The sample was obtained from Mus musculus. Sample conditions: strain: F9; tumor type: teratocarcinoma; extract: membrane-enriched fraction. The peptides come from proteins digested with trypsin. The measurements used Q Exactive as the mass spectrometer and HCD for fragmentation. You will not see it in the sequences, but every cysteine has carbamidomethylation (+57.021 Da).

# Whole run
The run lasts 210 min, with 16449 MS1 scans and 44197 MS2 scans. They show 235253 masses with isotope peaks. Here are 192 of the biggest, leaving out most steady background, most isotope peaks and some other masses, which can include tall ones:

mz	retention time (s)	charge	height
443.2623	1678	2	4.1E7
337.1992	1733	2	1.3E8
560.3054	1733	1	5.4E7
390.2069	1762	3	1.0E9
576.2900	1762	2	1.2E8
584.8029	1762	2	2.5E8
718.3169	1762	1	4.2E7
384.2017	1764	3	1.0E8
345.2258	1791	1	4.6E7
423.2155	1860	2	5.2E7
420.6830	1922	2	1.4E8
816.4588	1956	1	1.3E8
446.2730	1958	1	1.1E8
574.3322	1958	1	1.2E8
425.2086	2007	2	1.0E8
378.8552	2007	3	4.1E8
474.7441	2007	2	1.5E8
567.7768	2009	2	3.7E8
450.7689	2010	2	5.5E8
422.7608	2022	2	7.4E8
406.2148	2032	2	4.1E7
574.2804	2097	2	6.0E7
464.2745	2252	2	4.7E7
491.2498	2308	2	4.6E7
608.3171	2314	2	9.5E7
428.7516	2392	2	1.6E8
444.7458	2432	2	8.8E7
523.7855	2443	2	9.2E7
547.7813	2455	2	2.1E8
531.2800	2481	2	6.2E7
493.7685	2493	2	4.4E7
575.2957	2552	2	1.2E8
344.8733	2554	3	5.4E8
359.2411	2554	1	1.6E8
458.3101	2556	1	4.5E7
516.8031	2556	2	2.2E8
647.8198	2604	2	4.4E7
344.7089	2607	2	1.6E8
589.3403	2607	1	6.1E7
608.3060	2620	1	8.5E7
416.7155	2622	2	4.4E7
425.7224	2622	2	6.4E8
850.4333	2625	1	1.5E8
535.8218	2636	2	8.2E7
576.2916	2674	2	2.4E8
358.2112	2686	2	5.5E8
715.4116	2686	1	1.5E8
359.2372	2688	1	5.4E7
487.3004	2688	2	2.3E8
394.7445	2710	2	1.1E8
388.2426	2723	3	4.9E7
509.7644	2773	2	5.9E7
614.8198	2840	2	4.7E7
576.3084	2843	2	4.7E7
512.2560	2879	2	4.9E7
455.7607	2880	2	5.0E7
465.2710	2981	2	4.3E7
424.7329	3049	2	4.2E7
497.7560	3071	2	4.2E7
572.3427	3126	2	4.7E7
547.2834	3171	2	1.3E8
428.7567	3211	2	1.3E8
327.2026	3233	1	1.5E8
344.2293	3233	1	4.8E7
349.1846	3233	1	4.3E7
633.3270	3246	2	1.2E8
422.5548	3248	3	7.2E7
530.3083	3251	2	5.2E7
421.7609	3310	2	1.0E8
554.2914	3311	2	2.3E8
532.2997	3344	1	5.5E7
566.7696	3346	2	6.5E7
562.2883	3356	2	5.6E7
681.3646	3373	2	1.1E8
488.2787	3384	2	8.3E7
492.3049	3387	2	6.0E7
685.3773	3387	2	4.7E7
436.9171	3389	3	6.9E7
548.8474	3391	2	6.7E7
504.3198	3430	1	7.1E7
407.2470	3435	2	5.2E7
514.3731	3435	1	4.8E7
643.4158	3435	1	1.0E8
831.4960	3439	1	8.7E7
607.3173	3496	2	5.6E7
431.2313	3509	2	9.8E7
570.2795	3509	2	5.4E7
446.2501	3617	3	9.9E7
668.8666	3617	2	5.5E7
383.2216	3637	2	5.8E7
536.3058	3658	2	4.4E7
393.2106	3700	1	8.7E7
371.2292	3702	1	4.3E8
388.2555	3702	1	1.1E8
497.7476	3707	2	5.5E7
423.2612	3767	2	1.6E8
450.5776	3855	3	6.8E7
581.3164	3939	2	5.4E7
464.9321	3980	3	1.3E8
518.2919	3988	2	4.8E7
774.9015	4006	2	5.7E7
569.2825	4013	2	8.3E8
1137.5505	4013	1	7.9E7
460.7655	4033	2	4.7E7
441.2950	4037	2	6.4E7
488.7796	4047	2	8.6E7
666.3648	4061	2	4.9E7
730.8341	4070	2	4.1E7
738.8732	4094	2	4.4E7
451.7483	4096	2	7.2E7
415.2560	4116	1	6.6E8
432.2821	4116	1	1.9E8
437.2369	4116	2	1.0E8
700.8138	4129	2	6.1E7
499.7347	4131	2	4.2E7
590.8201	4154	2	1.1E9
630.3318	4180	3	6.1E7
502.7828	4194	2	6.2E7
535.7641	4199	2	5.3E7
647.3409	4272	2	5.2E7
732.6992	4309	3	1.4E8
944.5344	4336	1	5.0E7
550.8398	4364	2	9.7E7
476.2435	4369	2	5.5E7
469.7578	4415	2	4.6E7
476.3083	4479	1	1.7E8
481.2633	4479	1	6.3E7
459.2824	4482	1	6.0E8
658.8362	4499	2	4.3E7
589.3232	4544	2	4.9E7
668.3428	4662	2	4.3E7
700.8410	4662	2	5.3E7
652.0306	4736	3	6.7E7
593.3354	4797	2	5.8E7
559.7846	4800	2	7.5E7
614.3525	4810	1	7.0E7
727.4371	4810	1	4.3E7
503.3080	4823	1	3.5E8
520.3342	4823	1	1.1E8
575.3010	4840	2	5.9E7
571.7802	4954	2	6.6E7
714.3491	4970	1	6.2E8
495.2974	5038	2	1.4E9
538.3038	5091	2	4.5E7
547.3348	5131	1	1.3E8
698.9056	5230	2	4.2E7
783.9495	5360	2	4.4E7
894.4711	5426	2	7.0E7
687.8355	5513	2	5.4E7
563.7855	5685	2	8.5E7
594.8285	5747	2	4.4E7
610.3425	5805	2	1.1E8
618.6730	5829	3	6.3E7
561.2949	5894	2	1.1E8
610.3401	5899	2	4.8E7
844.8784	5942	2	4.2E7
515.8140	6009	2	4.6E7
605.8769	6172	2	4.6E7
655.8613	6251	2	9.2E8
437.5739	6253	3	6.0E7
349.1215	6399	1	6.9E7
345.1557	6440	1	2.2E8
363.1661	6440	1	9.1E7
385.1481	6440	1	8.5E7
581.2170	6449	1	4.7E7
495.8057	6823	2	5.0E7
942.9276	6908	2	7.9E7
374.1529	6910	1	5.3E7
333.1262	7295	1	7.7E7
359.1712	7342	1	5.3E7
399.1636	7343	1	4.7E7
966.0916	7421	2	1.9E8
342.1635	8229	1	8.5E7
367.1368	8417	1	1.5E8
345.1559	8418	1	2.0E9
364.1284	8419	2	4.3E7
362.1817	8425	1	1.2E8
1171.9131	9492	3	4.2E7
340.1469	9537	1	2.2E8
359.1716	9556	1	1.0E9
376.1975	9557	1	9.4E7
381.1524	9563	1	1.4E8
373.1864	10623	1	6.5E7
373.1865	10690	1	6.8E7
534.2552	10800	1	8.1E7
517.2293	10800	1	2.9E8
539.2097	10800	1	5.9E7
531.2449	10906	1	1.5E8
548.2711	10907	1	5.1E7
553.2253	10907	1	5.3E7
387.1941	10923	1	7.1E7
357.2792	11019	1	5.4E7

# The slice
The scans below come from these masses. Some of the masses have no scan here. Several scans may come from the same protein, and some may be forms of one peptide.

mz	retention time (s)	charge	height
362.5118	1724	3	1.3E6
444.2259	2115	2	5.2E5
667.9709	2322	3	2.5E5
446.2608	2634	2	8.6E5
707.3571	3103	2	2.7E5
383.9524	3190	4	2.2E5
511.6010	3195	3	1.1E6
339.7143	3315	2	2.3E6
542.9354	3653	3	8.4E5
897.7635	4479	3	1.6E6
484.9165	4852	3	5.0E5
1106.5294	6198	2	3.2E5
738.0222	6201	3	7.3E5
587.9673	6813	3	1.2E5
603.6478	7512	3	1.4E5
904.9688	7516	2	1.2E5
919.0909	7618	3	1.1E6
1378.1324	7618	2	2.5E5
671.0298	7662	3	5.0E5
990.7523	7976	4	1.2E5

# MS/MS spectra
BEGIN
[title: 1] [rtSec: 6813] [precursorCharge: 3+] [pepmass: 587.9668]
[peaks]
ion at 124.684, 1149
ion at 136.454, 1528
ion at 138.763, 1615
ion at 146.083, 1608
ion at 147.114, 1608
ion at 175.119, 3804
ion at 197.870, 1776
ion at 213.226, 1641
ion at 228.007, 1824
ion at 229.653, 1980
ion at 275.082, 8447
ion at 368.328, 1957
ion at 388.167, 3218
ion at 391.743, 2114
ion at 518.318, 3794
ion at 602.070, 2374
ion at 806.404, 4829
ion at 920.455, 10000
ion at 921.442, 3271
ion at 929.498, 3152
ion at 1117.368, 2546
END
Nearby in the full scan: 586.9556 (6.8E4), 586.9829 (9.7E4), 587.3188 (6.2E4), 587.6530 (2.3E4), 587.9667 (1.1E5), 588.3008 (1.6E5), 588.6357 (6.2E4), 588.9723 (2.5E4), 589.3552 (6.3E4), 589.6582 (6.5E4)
Proposed peptides:
#1 NCLIELVNCQMVLR, probability 0.90
Protein: Bridge-like lipid transfer protein family member 2 (Bltp2, Q5SYL3)
Matched peaks: y7 (920.455) | b2 (275.082) | y6 (806.404) | y1 (175.119) | y4 (518.318) | b3 (388.167)

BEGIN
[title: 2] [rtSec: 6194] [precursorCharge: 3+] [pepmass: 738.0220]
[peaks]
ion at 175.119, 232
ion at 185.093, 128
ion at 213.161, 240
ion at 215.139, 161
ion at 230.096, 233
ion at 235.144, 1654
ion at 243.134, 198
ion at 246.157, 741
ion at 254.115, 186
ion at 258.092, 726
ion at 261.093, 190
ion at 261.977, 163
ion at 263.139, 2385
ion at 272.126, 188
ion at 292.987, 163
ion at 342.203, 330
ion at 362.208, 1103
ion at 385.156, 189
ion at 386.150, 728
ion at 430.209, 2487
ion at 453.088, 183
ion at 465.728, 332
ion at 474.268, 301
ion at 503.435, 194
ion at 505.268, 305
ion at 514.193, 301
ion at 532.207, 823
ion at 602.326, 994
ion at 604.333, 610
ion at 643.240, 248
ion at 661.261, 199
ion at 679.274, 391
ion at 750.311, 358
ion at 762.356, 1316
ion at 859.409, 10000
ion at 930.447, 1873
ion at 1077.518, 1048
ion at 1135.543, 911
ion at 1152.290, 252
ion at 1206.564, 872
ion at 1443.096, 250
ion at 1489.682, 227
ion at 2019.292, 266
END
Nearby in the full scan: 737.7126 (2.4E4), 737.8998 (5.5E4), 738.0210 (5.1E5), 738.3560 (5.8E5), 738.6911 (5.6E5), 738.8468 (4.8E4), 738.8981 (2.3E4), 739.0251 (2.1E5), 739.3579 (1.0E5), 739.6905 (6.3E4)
Proposed peptides:
#1 VYVIEPSSMEFAPCQVEAR, probability 0.99
Protein: Nuclear pore membrane glycoprotein 210 (Nup210, Q9QY81)
Matched peaks: y7 (859.409) | y7²⁺ (430.209) | b2 (263.139) | y8 (930.447) | a2 (235.144) | y6 (762.356) | b3 (362.208) | y9 (1077.518) | y5 (602.326) | b10 (1135.543) | y10 (1206.564) | int PSSME (532.207) | y2 (246.157) | int PCQ (386.150) | int PC (258.092) | b5 (604.333) | int PSSMEF (679.274) | y8²⁺ (465.728) | int VIE (342.203) | int YVIE (505.268) | y4 (474.268) | int VI (213.161) | int PC-CO (230.096) | y1 (175.119) | int IE (243.134) | int ME (261.093) | int PSS (272.126) | int PSS-H2O (254.115) | int IE-CO (215.139) | int PS (185.093)

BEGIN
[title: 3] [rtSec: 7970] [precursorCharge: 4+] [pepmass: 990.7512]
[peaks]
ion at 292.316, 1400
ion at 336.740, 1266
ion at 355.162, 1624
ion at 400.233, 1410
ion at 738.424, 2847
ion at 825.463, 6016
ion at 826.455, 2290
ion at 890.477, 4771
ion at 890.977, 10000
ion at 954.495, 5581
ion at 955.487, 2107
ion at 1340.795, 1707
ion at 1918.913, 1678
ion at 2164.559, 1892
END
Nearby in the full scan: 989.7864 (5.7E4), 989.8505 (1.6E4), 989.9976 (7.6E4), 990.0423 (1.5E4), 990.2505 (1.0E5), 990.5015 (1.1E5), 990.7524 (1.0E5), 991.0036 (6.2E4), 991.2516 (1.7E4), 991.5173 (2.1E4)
Proposed peptides:
#1 LLLFSSPGEAPNTPSSSEEFSPPNGSLFIESPQLPQR isolated at M+3, probability 0.55
Protein: Transmembrane protein 201 (Tmem201, A2A8U2), if the peptide is right
Matched peaks: y16²⁺ 13C (890.977) | y7 (825.463) | y8 (954.495) | y16²⁺ (890.477) | y6 (738.424) | int PGEA (355.162) | y3 (400.233)

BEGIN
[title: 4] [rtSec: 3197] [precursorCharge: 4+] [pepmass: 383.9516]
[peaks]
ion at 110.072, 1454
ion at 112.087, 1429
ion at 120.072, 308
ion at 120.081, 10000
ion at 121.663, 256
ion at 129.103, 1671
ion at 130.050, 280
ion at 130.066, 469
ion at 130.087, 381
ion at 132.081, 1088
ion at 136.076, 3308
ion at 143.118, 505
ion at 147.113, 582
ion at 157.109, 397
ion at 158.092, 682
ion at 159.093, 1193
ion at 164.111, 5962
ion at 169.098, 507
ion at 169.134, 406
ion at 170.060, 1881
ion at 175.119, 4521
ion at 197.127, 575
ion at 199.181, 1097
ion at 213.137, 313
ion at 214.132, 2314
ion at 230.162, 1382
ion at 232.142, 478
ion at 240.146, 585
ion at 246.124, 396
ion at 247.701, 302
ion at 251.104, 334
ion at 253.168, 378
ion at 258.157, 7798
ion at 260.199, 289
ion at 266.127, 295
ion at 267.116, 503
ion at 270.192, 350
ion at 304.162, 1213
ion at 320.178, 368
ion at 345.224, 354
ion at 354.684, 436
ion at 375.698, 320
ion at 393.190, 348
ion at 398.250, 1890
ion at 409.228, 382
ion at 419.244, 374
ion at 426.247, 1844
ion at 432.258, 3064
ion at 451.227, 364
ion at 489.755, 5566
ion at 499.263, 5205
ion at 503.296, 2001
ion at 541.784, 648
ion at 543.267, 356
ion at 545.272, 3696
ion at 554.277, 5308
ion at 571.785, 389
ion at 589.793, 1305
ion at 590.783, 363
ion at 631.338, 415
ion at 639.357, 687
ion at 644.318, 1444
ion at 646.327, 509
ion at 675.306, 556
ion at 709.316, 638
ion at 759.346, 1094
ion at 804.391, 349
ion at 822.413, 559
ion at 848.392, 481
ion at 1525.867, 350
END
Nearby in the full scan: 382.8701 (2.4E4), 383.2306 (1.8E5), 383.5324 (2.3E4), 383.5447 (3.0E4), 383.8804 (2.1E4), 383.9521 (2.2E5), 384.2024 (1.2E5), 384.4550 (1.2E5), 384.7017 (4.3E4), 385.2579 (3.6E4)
Proposed peptides:
#1 RTPAEIREEFER, probability 0.99
Protein: DnaJ homolog subfamily C member 11 (Dnajc11, Q5U458)
Matched peaks: immonium F (120.081) | b2 (258.157) | y7²⁺ (489.755) | y8²⁺ (554.277) | y1 (175.119) | y8-H2O²⁺ (545.272) | a4 (398.250) | b4 (426.247) | immonium R-NH3 (112.087) | a2 (230.162) | y9²⁺ (589.793) | y2 (304.162) | y1-NH3 (158.092) | b9²⁺ (541.784) | y5 (709.316) | b2-H2O (240.146) | int PA (169.098) | y6-NH3 (848.392) | y1-H2O (157.109) | y3 (451.227)
Likely interfering peptide: RLNDFASAVR (3+), giving b2 (270.192) | y3 (345.224) | y4 (432.258) | b4 (499.263) | y5 (503.296)

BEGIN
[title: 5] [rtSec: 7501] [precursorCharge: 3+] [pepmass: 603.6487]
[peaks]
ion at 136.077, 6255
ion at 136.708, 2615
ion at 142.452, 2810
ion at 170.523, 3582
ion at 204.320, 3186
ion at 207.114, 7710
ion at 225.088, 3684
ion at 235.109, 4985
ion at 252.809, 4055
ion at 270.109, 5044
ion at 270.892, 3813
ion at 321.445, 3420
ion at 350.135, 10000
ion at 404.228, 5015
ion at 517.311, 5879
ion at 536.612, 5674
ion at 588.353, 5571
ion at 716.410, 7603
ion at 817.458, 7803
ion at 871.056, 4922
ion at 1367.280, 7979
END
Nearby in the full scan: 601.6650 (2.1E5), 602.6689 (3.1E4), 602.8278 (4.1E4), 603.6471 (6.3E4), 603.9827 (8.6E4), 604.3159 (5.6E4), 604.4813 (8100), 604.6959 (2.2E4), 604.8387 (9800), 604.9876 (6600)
Proposed peptides:
#1 AYDLPGDFLTQALTQR, probability 0.90
Protein: E3 UFM1-protein ligase 1 (Ufl1, Q8CCJ3)
Matched peaks: b3 (350.135) | y7 (817.458) | a2 (207.114) | y6 (716.410) | immonium Y (136.077) | y4 (517.311) | y5 (588.353) | int PGD (270.109) | y3 (404.228) | b2 (235.109)

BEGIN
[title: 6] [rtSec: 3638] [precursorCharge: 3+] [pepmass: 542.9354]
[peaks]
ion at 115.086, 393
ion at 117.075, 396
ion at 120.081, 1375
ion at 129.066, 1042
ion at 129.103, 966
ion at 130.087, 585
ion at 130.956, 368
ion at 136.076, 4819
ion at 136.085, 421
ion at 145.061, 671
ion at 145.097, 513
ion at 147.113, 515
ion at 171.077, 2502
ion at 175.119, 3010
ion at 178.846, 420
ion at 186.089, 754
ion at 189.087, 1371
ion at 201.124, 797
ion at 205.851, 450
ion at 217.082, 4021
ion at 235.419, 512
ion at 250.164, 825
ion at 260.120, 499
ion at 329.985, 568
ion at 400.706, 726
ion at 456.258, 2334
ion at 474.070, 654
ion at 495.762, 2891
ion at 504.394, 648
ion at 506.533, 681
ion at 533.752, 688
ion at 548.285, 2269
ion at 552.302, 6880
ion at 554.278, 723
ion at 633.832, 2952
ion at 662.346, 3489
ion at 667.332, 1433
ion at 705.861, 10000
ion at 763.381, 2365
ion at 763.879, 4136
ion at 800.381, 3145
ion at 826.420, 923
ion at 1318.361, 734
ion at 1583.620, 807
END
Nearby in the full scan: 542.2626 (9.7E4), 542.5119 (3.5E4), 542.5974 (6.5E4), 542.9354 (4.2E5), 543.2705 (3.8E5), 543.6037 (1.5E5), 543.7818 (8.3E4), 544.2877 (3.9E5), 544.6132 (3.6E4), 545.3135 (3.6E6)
Proposed peptides:
#1 TDSGYLFSGSRPPSR, probability 0.99
Protein: Transmembrane protein 201 (Tmem201, A2A8U2)
Matched peaks: y13²⁺ (705.861) | y10²⁺ (552.302) | immonium Y (136.076) | y14²⁺ 13C (763.879) | b2 (217.082) | y12²⁺ (662.346) | y1 (175.119) | y11²⁺ (633.832) | y9²⁺ (495.762) | y14²⁺ (763.381) | y4 (456.258) | immonium F (120.081) | a2 (189.087) | y8-NH3 (826.420) | int SG (145.061)

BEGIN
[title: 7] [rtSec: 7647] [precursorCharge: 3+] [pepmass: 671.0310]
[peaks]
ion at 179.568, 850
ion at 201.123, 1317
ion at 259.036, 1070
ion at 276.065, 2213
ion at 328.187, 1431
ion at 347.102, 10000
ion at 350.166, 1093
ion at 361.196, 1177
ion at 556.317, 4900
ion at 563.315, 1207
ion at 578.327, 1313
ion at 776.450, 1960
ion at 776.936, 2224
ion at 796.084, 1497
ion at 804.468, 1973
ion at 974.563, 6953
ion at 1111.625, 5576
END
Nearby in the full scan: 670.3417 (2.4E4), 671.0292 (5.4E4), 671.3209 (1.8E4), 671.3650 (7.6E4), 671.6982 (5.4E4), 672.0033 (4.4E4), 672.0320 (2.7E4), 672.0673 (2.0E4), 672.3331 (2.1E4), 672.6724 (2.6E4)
Proposed peptides:
#1 CDAIVDLIHGIQIVSTTR, probability 0.90
Protein: Nuclear pore membrane glycoprotein 210 (Nup210, Q9QY81)
Matched peaks: b3 (347.102) | y9 (974.563) | y10 (1111.625) | y10²⁺ (556.317) | b2 (276.065) | y7 (804.468) | y14²⁺ (776.450) | int IVD (328.187) | y5 (563.315)

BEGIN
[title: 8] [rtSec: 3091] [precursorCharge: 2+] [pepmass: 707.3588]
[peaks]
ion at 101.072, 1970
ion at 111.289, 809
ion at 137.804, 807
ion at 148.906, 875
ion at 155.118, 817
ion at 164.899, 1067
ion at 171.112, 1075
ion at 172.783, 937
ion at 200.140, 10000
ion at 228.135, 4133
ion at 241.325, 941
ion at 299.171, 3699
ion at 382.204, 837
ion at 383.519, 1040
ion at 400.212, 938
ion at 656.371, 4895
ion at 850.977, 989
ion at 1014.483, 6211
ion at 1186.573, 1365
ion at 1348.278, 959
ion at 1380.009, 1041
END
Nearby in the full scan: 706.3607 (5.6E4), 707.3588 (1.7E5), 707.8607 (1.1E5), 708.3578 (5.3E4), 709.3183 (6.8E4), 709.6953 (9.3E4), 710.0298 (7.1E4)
Proposed peptides: not identified

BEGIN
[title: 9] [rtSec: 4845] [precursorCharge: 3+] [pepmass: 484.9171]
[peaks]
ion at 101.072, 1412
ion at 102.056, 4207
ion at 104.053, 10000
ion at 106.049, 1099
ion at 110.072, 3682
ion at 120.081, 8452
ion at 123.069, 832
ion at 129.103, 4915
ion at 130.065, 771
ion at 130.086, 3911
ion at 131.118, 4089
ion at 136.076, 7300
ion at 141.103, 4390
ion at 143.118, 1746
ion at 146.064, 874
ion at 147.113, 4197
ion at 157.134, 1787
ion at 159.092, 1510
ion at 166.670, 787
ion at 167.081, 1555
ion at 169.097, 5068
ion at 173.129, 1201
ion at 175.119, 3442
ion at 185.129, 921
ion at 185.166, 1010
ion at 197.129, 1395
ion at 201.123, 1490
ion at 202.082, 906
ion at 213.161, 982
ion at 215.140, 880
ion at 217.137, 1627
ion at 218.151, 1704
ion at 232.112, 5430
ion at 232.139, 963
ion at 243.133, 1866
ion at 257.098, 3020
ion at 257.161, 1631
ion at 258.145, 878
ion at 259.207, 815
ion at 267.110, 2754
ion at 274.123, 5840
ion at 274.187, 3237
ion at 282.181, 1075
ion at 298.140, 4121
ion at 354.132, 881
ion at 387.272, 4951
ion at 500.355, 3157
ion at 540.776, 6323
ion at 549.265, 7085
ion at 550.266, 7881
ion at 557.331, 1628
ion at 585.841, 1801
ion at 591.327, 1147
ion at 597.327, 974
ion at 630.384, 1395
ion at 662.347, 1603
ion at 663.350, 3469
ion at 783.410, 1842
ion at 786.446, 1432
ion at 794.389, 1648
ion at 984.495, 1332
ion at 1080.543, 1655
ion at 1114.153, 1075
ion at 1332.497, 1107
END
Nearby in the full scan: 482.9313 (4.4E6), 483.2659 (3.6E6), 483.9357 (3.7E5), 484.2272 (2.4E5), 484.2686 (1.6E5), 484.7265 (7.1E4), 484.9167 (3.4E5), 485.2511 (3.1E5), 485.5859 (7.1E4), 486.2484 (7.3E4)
Proposed peptides:
#1 LCVPAEWIHEAK, probability 0.99
Protein: Nuclear pore complex protein Nup98-Nup96 (Nup98, Q6PFD9)
Matched peaks: y9²⁺ (540.776) | b2 (274.123) | y1-H2O (129.103) | immonium E (102.056) | y1 (147.113) | y1-NH3 (130.086) | immonium H (110.072) | y6 (783.410) | y2 (218.151) | y9 (1080.543) | immonium W (159.092) | y2-NH3 (201.123) | y5 (597.327)

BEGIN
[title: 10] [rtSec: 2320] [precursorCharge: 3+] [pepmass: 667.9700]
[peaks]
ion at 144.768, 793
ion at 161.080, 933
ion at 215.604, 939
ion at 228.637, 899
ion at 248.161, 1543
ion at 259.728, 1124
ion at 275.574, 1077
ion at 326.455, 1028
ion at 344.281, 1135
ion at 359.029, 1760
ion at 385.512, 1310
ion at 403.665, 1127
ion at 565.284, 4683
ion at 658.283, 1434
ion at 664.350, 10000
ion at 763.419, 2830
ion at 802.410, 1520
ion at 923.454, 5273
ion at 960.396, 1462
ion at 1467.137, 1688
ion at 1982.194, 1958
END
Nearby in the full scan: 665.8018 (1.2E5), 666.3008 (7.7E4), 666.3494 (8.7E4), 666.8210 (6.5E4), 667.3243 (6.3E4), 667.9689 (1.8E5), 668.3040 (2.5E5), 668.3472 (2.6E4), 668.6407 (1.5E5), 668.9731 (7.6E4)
Proposed peptides:
#1 KEDESSQSSTCVVDTTTK, probability 0.90
Protein: Transmembrane protein 201 (Tmem201, A2A8U2)
Matched peaks: y6 (664.350) | y8 (923.454) | y5 (565.284) | y7 (763.419) | y2 (248.161) | b9-H2O (960.396)

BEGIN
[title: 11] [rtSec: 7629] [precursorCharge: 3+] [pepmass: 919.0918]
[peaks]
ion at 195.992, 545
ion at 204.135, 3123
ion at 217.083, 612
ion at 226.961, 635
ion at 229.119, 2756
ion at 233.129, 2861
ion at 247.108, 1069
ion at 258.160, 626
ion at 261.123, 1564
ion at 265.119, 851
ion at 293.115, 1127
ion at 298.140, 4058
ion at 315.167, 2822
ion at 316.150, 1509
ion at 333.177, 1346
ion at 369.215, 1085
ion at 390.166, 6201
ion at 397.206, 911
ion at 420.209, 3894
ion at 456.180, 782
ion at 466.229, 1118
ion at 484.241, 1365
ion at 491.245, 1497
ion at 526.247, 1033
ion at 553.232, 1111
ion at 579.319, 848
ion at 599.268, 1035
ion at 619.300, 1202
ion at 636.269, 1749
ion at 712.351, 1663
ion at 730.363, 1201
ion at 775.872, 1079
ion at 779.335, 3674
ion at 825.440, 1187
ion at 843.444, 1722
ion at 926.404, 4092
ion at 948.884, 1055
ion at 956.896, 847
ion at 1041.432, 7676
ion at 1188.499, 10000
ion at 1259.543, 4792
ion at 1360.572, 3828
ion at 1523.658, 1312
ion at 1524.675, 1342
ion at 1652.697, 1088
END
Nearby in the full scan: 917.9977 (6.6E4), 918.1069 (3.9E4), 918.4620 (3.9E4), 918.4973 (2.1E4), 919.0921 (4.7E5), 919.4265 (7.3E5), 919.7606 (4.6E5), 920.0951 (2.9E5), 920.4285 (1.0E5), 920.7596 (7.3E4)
Proposed peptides:
#1 LDSVESVLPYEYTAFDFCQASEGK, probability 0.99
Protein: Transmembrane 9 superfamily member 2 (Tm9sf2, P58021)
Matched peaks: y10 (1188.499) | y9 (1041.432) | y7²⁺ (390.166) | y11 (1259.543) | y8 (926.404) | b3-H2O (298.140) | y4 (420.209) | y12 (1360.572) | y7 (779.335) | y2 (204.135) | int PY-CO (233.129) | y3-H2O (315.167) | b2 (229.119) | b8 (843.444) | b7-H2O (712.351) | int PY (261.123) | b3 (316.150) | y5 (491.245) | y3 (333.177) | y13 (1523.658) | y6 (619.300) | b7 (730.363) | b8-H2O (825.440) | int YE (293.115) | int PYEY (553.232) | y14 (1652.697) | int YT-H2O (247.108) | b5-H2O (526.247) | b4-H2O (397.206) | int YT (265.119) | y16²⁺ (956.896) | int YEY (456.180) | int ES (217.083)

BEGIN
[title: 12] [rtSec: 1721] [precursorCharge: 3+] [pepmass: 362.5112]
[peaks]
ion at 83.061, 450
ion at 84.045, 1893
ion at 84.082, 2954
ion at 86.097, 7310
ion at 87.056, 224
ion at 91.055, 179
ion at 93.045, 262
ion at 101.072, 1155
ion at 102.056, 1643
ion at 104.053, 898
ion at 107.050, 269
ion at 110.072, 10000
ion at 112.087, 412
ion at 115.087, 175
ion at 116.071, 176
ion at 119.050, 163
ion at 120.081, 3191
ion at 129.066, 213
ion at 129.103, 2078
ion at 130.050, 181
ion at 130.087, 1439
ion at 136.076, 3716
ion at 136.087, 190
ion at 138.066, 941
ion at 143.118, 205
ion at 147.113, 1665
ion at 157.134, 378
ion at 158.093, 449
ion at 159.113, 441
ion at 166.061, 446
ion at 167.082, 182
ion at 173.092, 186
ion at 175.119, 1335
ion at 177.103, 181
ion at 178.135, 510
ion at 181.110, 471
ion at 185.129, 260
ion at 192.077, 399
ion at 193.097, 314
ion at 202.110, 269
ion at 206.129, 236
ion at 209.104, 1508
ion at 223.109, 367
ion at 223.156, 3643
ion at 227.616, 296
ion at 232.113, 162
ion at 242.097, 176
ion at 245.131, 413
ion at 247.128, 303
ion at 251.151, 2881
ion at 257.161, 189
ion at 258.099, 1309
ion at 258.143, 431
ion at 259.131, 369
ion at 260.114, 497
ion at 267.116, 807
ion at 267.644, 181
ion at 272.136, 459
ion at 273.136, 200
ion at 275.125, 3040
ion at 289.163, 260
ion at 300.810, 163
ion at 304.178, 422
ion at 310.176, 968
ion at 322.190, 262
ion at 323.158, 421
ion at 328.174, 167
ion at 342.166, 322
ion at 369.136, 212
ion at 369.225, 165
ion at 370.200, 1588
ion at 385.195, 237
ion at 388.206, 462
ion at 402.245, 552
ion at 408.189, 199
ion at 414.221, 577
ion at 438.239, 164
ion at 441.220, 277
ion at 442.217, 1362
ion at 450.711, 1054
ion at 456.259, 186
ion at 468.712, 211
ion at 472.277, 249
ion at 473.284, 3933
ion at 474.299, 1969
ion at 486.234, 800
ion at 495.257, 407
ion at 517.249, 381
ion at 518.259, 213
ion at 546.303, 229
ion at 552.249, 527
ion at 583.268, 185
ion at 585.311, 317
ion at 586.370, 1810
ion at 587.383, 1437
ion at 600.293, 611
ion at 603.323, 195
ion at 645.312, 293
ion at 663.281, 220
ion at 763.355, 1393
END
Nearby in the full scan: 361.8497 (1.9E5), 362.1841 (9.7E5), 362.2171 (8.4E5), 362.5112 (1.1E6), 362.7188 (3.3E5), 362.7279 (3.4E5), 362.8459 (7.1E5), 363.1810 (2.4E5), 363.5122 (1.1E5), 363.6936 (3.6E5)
Proposed peptides:
#1 HHLEQMYK, probability 0.90
Protein: Transmembrane protein 201 (Tmem201, A2A8U2)
Matched peaks: immonium H (110.072) | immonium L/I (86.097) | immonium Y (136.076) | b2 (275.125) | immonium K-NH3 (84.082) | y1-H2O (129.103) | immonium E-H2O (84.045) | y1 (147.113) | immonium E (102.056) | b3-H2O (370.200) | y1-NH3 (130.087) | immonium Q (101.072) | y2 (310.176) | b2²⁺ (138.066) | immonium M (104.053) | y4-NH3 (552.249) | b3 (388.206) | b5²⁺ (323.158) | b4 (517.249) | b4²⁺ (259.131) | a2 (247.128) | b5 (645.312) | y3 (441.220)

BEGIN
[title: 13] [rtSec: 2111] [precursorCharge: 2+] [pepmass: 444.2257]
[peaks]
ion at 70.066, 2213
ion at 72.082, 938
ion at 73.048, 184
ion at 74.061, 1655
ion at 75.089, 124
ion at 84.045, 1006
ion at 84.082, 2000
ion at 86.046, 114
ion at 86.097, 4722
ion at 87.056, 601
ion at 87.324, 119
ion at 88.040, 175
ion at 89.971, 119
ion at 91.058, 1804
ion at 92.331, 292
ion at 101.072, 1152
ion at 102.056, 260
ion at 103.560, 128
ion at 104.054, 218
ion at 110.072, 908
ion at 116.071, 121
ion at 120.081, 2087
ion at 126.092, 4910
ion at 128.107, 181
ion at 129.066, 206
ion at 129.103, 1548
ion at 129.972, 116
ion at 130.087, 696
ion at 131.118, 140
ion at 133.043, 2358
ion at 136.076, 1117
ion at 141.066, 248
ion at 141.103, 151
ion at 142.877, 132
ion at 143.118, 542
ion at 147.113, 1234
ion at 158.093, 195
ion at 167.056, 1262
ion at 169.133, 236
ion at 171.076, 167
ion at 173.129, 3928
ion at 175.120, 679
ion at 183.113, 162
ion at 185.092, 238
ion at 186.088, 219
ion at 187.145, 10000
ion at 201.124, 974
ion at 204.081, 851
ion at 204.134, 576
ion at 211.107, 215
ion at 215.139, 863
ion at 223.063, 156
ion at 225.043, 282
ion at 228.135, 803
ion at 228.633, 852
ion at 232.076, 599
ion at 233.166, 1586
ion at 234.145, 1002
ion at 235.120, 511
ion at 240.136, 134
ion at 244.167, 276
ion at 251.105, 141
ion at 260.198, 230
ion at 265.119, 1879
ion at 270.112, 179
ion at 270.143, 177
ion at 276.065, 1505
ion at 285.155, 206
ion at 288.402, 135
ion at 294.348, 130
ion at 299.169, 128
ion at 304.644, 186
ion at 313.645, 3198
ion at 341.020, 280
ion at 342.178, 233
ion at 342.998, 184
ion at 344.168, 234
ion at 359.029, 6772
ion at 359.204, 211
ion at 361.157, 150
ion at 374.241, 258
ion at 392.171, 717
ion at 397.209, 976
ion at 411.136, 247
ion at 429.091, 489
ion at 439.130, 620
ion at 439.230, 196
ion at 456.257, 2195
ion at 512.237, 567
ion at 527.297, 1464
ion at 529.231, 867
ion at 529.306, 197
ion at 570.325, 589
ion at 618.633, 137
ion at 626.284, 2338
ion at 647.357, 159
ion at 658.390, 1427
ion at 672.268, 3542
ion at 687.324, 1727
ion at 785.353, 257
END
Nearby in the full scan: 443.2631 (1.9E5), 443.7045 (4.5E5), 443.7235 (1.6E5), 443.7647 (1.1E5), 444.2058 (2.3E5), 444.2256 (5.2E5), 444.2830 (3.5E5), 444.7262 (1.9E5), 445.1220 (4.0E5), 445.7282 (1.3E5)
Proposed peptides:
#1 SICAPPSR, probability 0.98
Protein: Nuclear pore membrane glycoprotein 210 (Nup210, Q9QY81)
Matched peaks: immonium L/I (86.097) | a2 (173.129) | immonium C(cam) (133.043) | immonium P (70.066) | y4 (456.257) | y6 (687.324) | y5 (527.297) | b2 (201.124) | y4²⁺ (228.633) | y1 (175.120) | y6²⁺ (344.168) | y3-NH3 (342.178) | y3 (359.204) | y4-NH3 (439.230) | y1-NH3 (158.093) | b2-H2O (183.113) | b3 (361.157)

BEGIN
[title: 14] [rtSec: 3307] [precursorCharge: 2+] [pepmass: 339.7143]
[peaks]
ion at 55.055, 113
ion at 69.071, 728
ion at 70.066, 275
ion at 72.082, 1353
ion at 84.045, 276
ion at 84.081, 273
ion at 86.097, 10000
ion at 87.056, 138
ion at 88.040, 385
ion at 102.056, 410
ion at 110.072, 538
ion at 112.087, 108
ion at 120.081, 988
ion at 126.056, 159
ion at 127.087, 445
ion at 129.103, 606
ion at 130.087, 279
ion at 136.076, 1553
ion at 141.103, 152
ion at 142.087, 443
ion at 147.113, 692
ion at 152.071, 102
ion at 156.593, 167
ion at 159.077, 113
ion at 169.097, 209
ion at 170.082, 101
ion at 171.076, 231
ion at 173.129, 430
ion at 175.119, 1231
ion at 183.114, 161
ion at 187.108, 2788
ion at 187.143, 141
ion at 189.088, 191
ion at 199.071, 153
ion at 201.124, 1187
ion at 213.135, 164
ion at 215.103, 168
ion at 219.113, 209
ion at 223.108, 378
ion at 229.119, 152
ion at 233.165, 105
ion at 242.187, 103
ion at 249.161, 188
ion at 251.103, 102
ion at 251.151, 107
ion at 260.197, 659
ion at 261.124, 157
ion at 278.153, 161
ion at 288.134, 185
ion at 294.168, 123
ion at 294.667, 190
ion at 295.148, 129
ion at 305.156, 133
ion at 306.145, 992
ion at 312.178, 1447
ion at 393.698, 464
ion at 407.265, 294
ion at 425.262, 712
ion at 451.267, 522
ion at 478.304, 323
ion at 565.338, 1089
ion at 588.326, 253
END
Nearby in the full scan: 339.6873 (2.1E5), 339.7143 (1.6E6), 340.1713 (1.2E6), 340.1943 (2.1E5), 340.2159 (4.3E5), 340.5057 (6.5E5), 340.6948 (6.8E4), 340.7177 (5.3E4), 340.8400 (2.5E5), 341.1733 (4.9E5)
Proposed peptides: no peptide assigned

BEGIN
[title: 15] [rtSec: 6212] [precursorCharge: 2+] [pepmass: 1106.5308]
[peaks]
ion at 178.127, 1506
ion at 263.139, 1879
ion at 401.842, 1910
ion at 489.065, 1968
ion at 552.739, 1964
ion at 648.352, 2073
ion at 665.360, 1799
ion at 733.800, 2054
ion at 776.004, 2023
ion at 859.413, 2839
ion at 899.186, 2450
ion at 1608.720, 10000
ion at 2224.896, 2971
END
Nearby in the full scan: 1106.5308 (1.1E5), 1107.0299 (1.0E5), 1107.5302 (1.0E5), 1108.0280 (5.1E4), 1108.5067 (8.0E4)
Proposed peptides:
#1 VYVIEPSSMEFAPCQVEAR, probability 0.60
Protein: Nuclear pore membrane glycoprotein 210 (Nup210, Q9QY81), if the peptide is right
Matched peaks: y14 (1608.720) | y7 (859.413) | b2 (263.139)

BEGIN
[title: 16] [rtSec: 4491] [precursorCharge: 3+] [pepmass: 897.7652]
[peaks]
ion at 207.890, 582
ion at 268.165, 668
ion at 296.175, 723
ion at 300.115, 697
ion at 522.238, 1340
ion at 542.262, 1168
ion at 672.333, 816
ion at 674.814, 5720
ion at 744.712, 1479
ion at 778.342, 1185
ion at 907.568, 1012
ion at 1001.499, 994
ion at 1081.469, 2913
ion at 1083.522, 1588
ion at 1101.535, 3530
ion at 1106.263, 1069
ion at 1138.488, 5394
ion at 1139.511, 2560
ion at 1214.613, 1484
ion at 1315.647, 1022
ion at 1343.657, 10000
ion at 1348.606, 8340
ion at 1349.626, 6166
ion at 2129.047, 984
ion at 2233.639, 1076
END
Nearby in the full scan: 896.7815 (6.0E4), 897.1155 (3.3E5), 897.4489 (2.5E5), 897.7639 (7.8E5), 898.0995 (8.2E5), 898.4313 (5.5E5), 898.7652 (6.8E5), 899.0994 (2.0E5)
Proposed peptides:
#1 WSSTRPEVASIEPLGSSEQQCSQK, probability 0.90
Protein: Nuclear pore membrane glycoprotein 210 (Nup210, Q9QY81)
Matched peaks: b12 (1343.657) | y12 (1348.606) | y12²⁺ (674.814) | y10 (1138.488) | b10 (1101.535) | y9 (1081.469) | b10-H2O (1083.522) | b11 (1214.613) | y4 (522.238) | y6 (778.342) | b10-H2O²⁺ (542.262) | b12²⁺ (672.333) | int PLG (268.165)

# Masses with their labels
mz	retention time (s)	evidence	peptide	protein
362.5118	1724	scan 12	HHLEQMYK	Tmem201
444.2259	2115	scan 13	SICAPPSR	Nup210
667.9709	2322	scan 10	KEDESSQSSTCVVDTTTK	Tmem201
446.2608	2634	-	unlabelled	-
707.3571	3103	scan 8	unlabelled	-
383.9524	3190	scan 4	RTPAEIREEFER	Dnajc11
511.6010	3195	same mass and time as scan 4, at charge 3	RTPAEIREEFER	Dnajc11
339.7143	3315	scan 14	unlabelled	-
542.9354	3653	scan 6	TDSGYLFSGSRPPSR	Tmem201
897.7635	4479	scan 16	WSSTRPEVASIEPLGSSEQQCSQK	Nup210
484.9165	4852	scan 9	LCVPAEWIHEAK	Nup98
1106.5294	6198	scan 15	VYVIEPSSMEFAPCQVEAR (uncertain)	Nup210, if the peptide is right
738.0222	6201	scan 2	VYVIEPSSMEFAPCQVEAR	Nup210
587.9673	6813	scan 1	NCLIELVNCQMVLR	Bltp2
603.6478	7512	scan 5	AYDLPGDFLTQALTQR	Ufl1
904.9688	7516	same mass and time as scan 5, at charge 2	AYDLPGDFLTQALTQR	Ufl1
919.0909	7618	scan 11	LDSVESVLPYEYTAFDFCQASEGK	Tm9sf2
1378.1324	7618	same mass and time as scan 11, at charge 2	LDSVESVLPYEYTAFDFCQASEGK	Tm9sf2
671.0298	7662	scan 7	CDAIVDLIHGIQIVSTTR	Nup210
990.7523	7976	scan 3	LLLFSSPGEAPNTPSSSEEFSPPNGSLFIESPQLPQR isolated at M+3 (uncertain)	Tmem201, if the peptide is right

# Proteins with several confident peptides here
- Scans 2, 7, 13 and 16: 4 peptides of Nuclear pore membrane glycoprotein 210 (Nup210, Q9QY81). These scans cover residues 56-79, 109-126, 530-548 and 744-751 of its 1886 residues. Scan 15 may belong here too.
- Scans 6, 10 and 12: 3 peptides of Transmembrane protein 201 (Tmem201, A2A8U2). These scans cover residues 155-162, 464-478 and 605-622 of its 664 residues. Scan 3 may belong here too.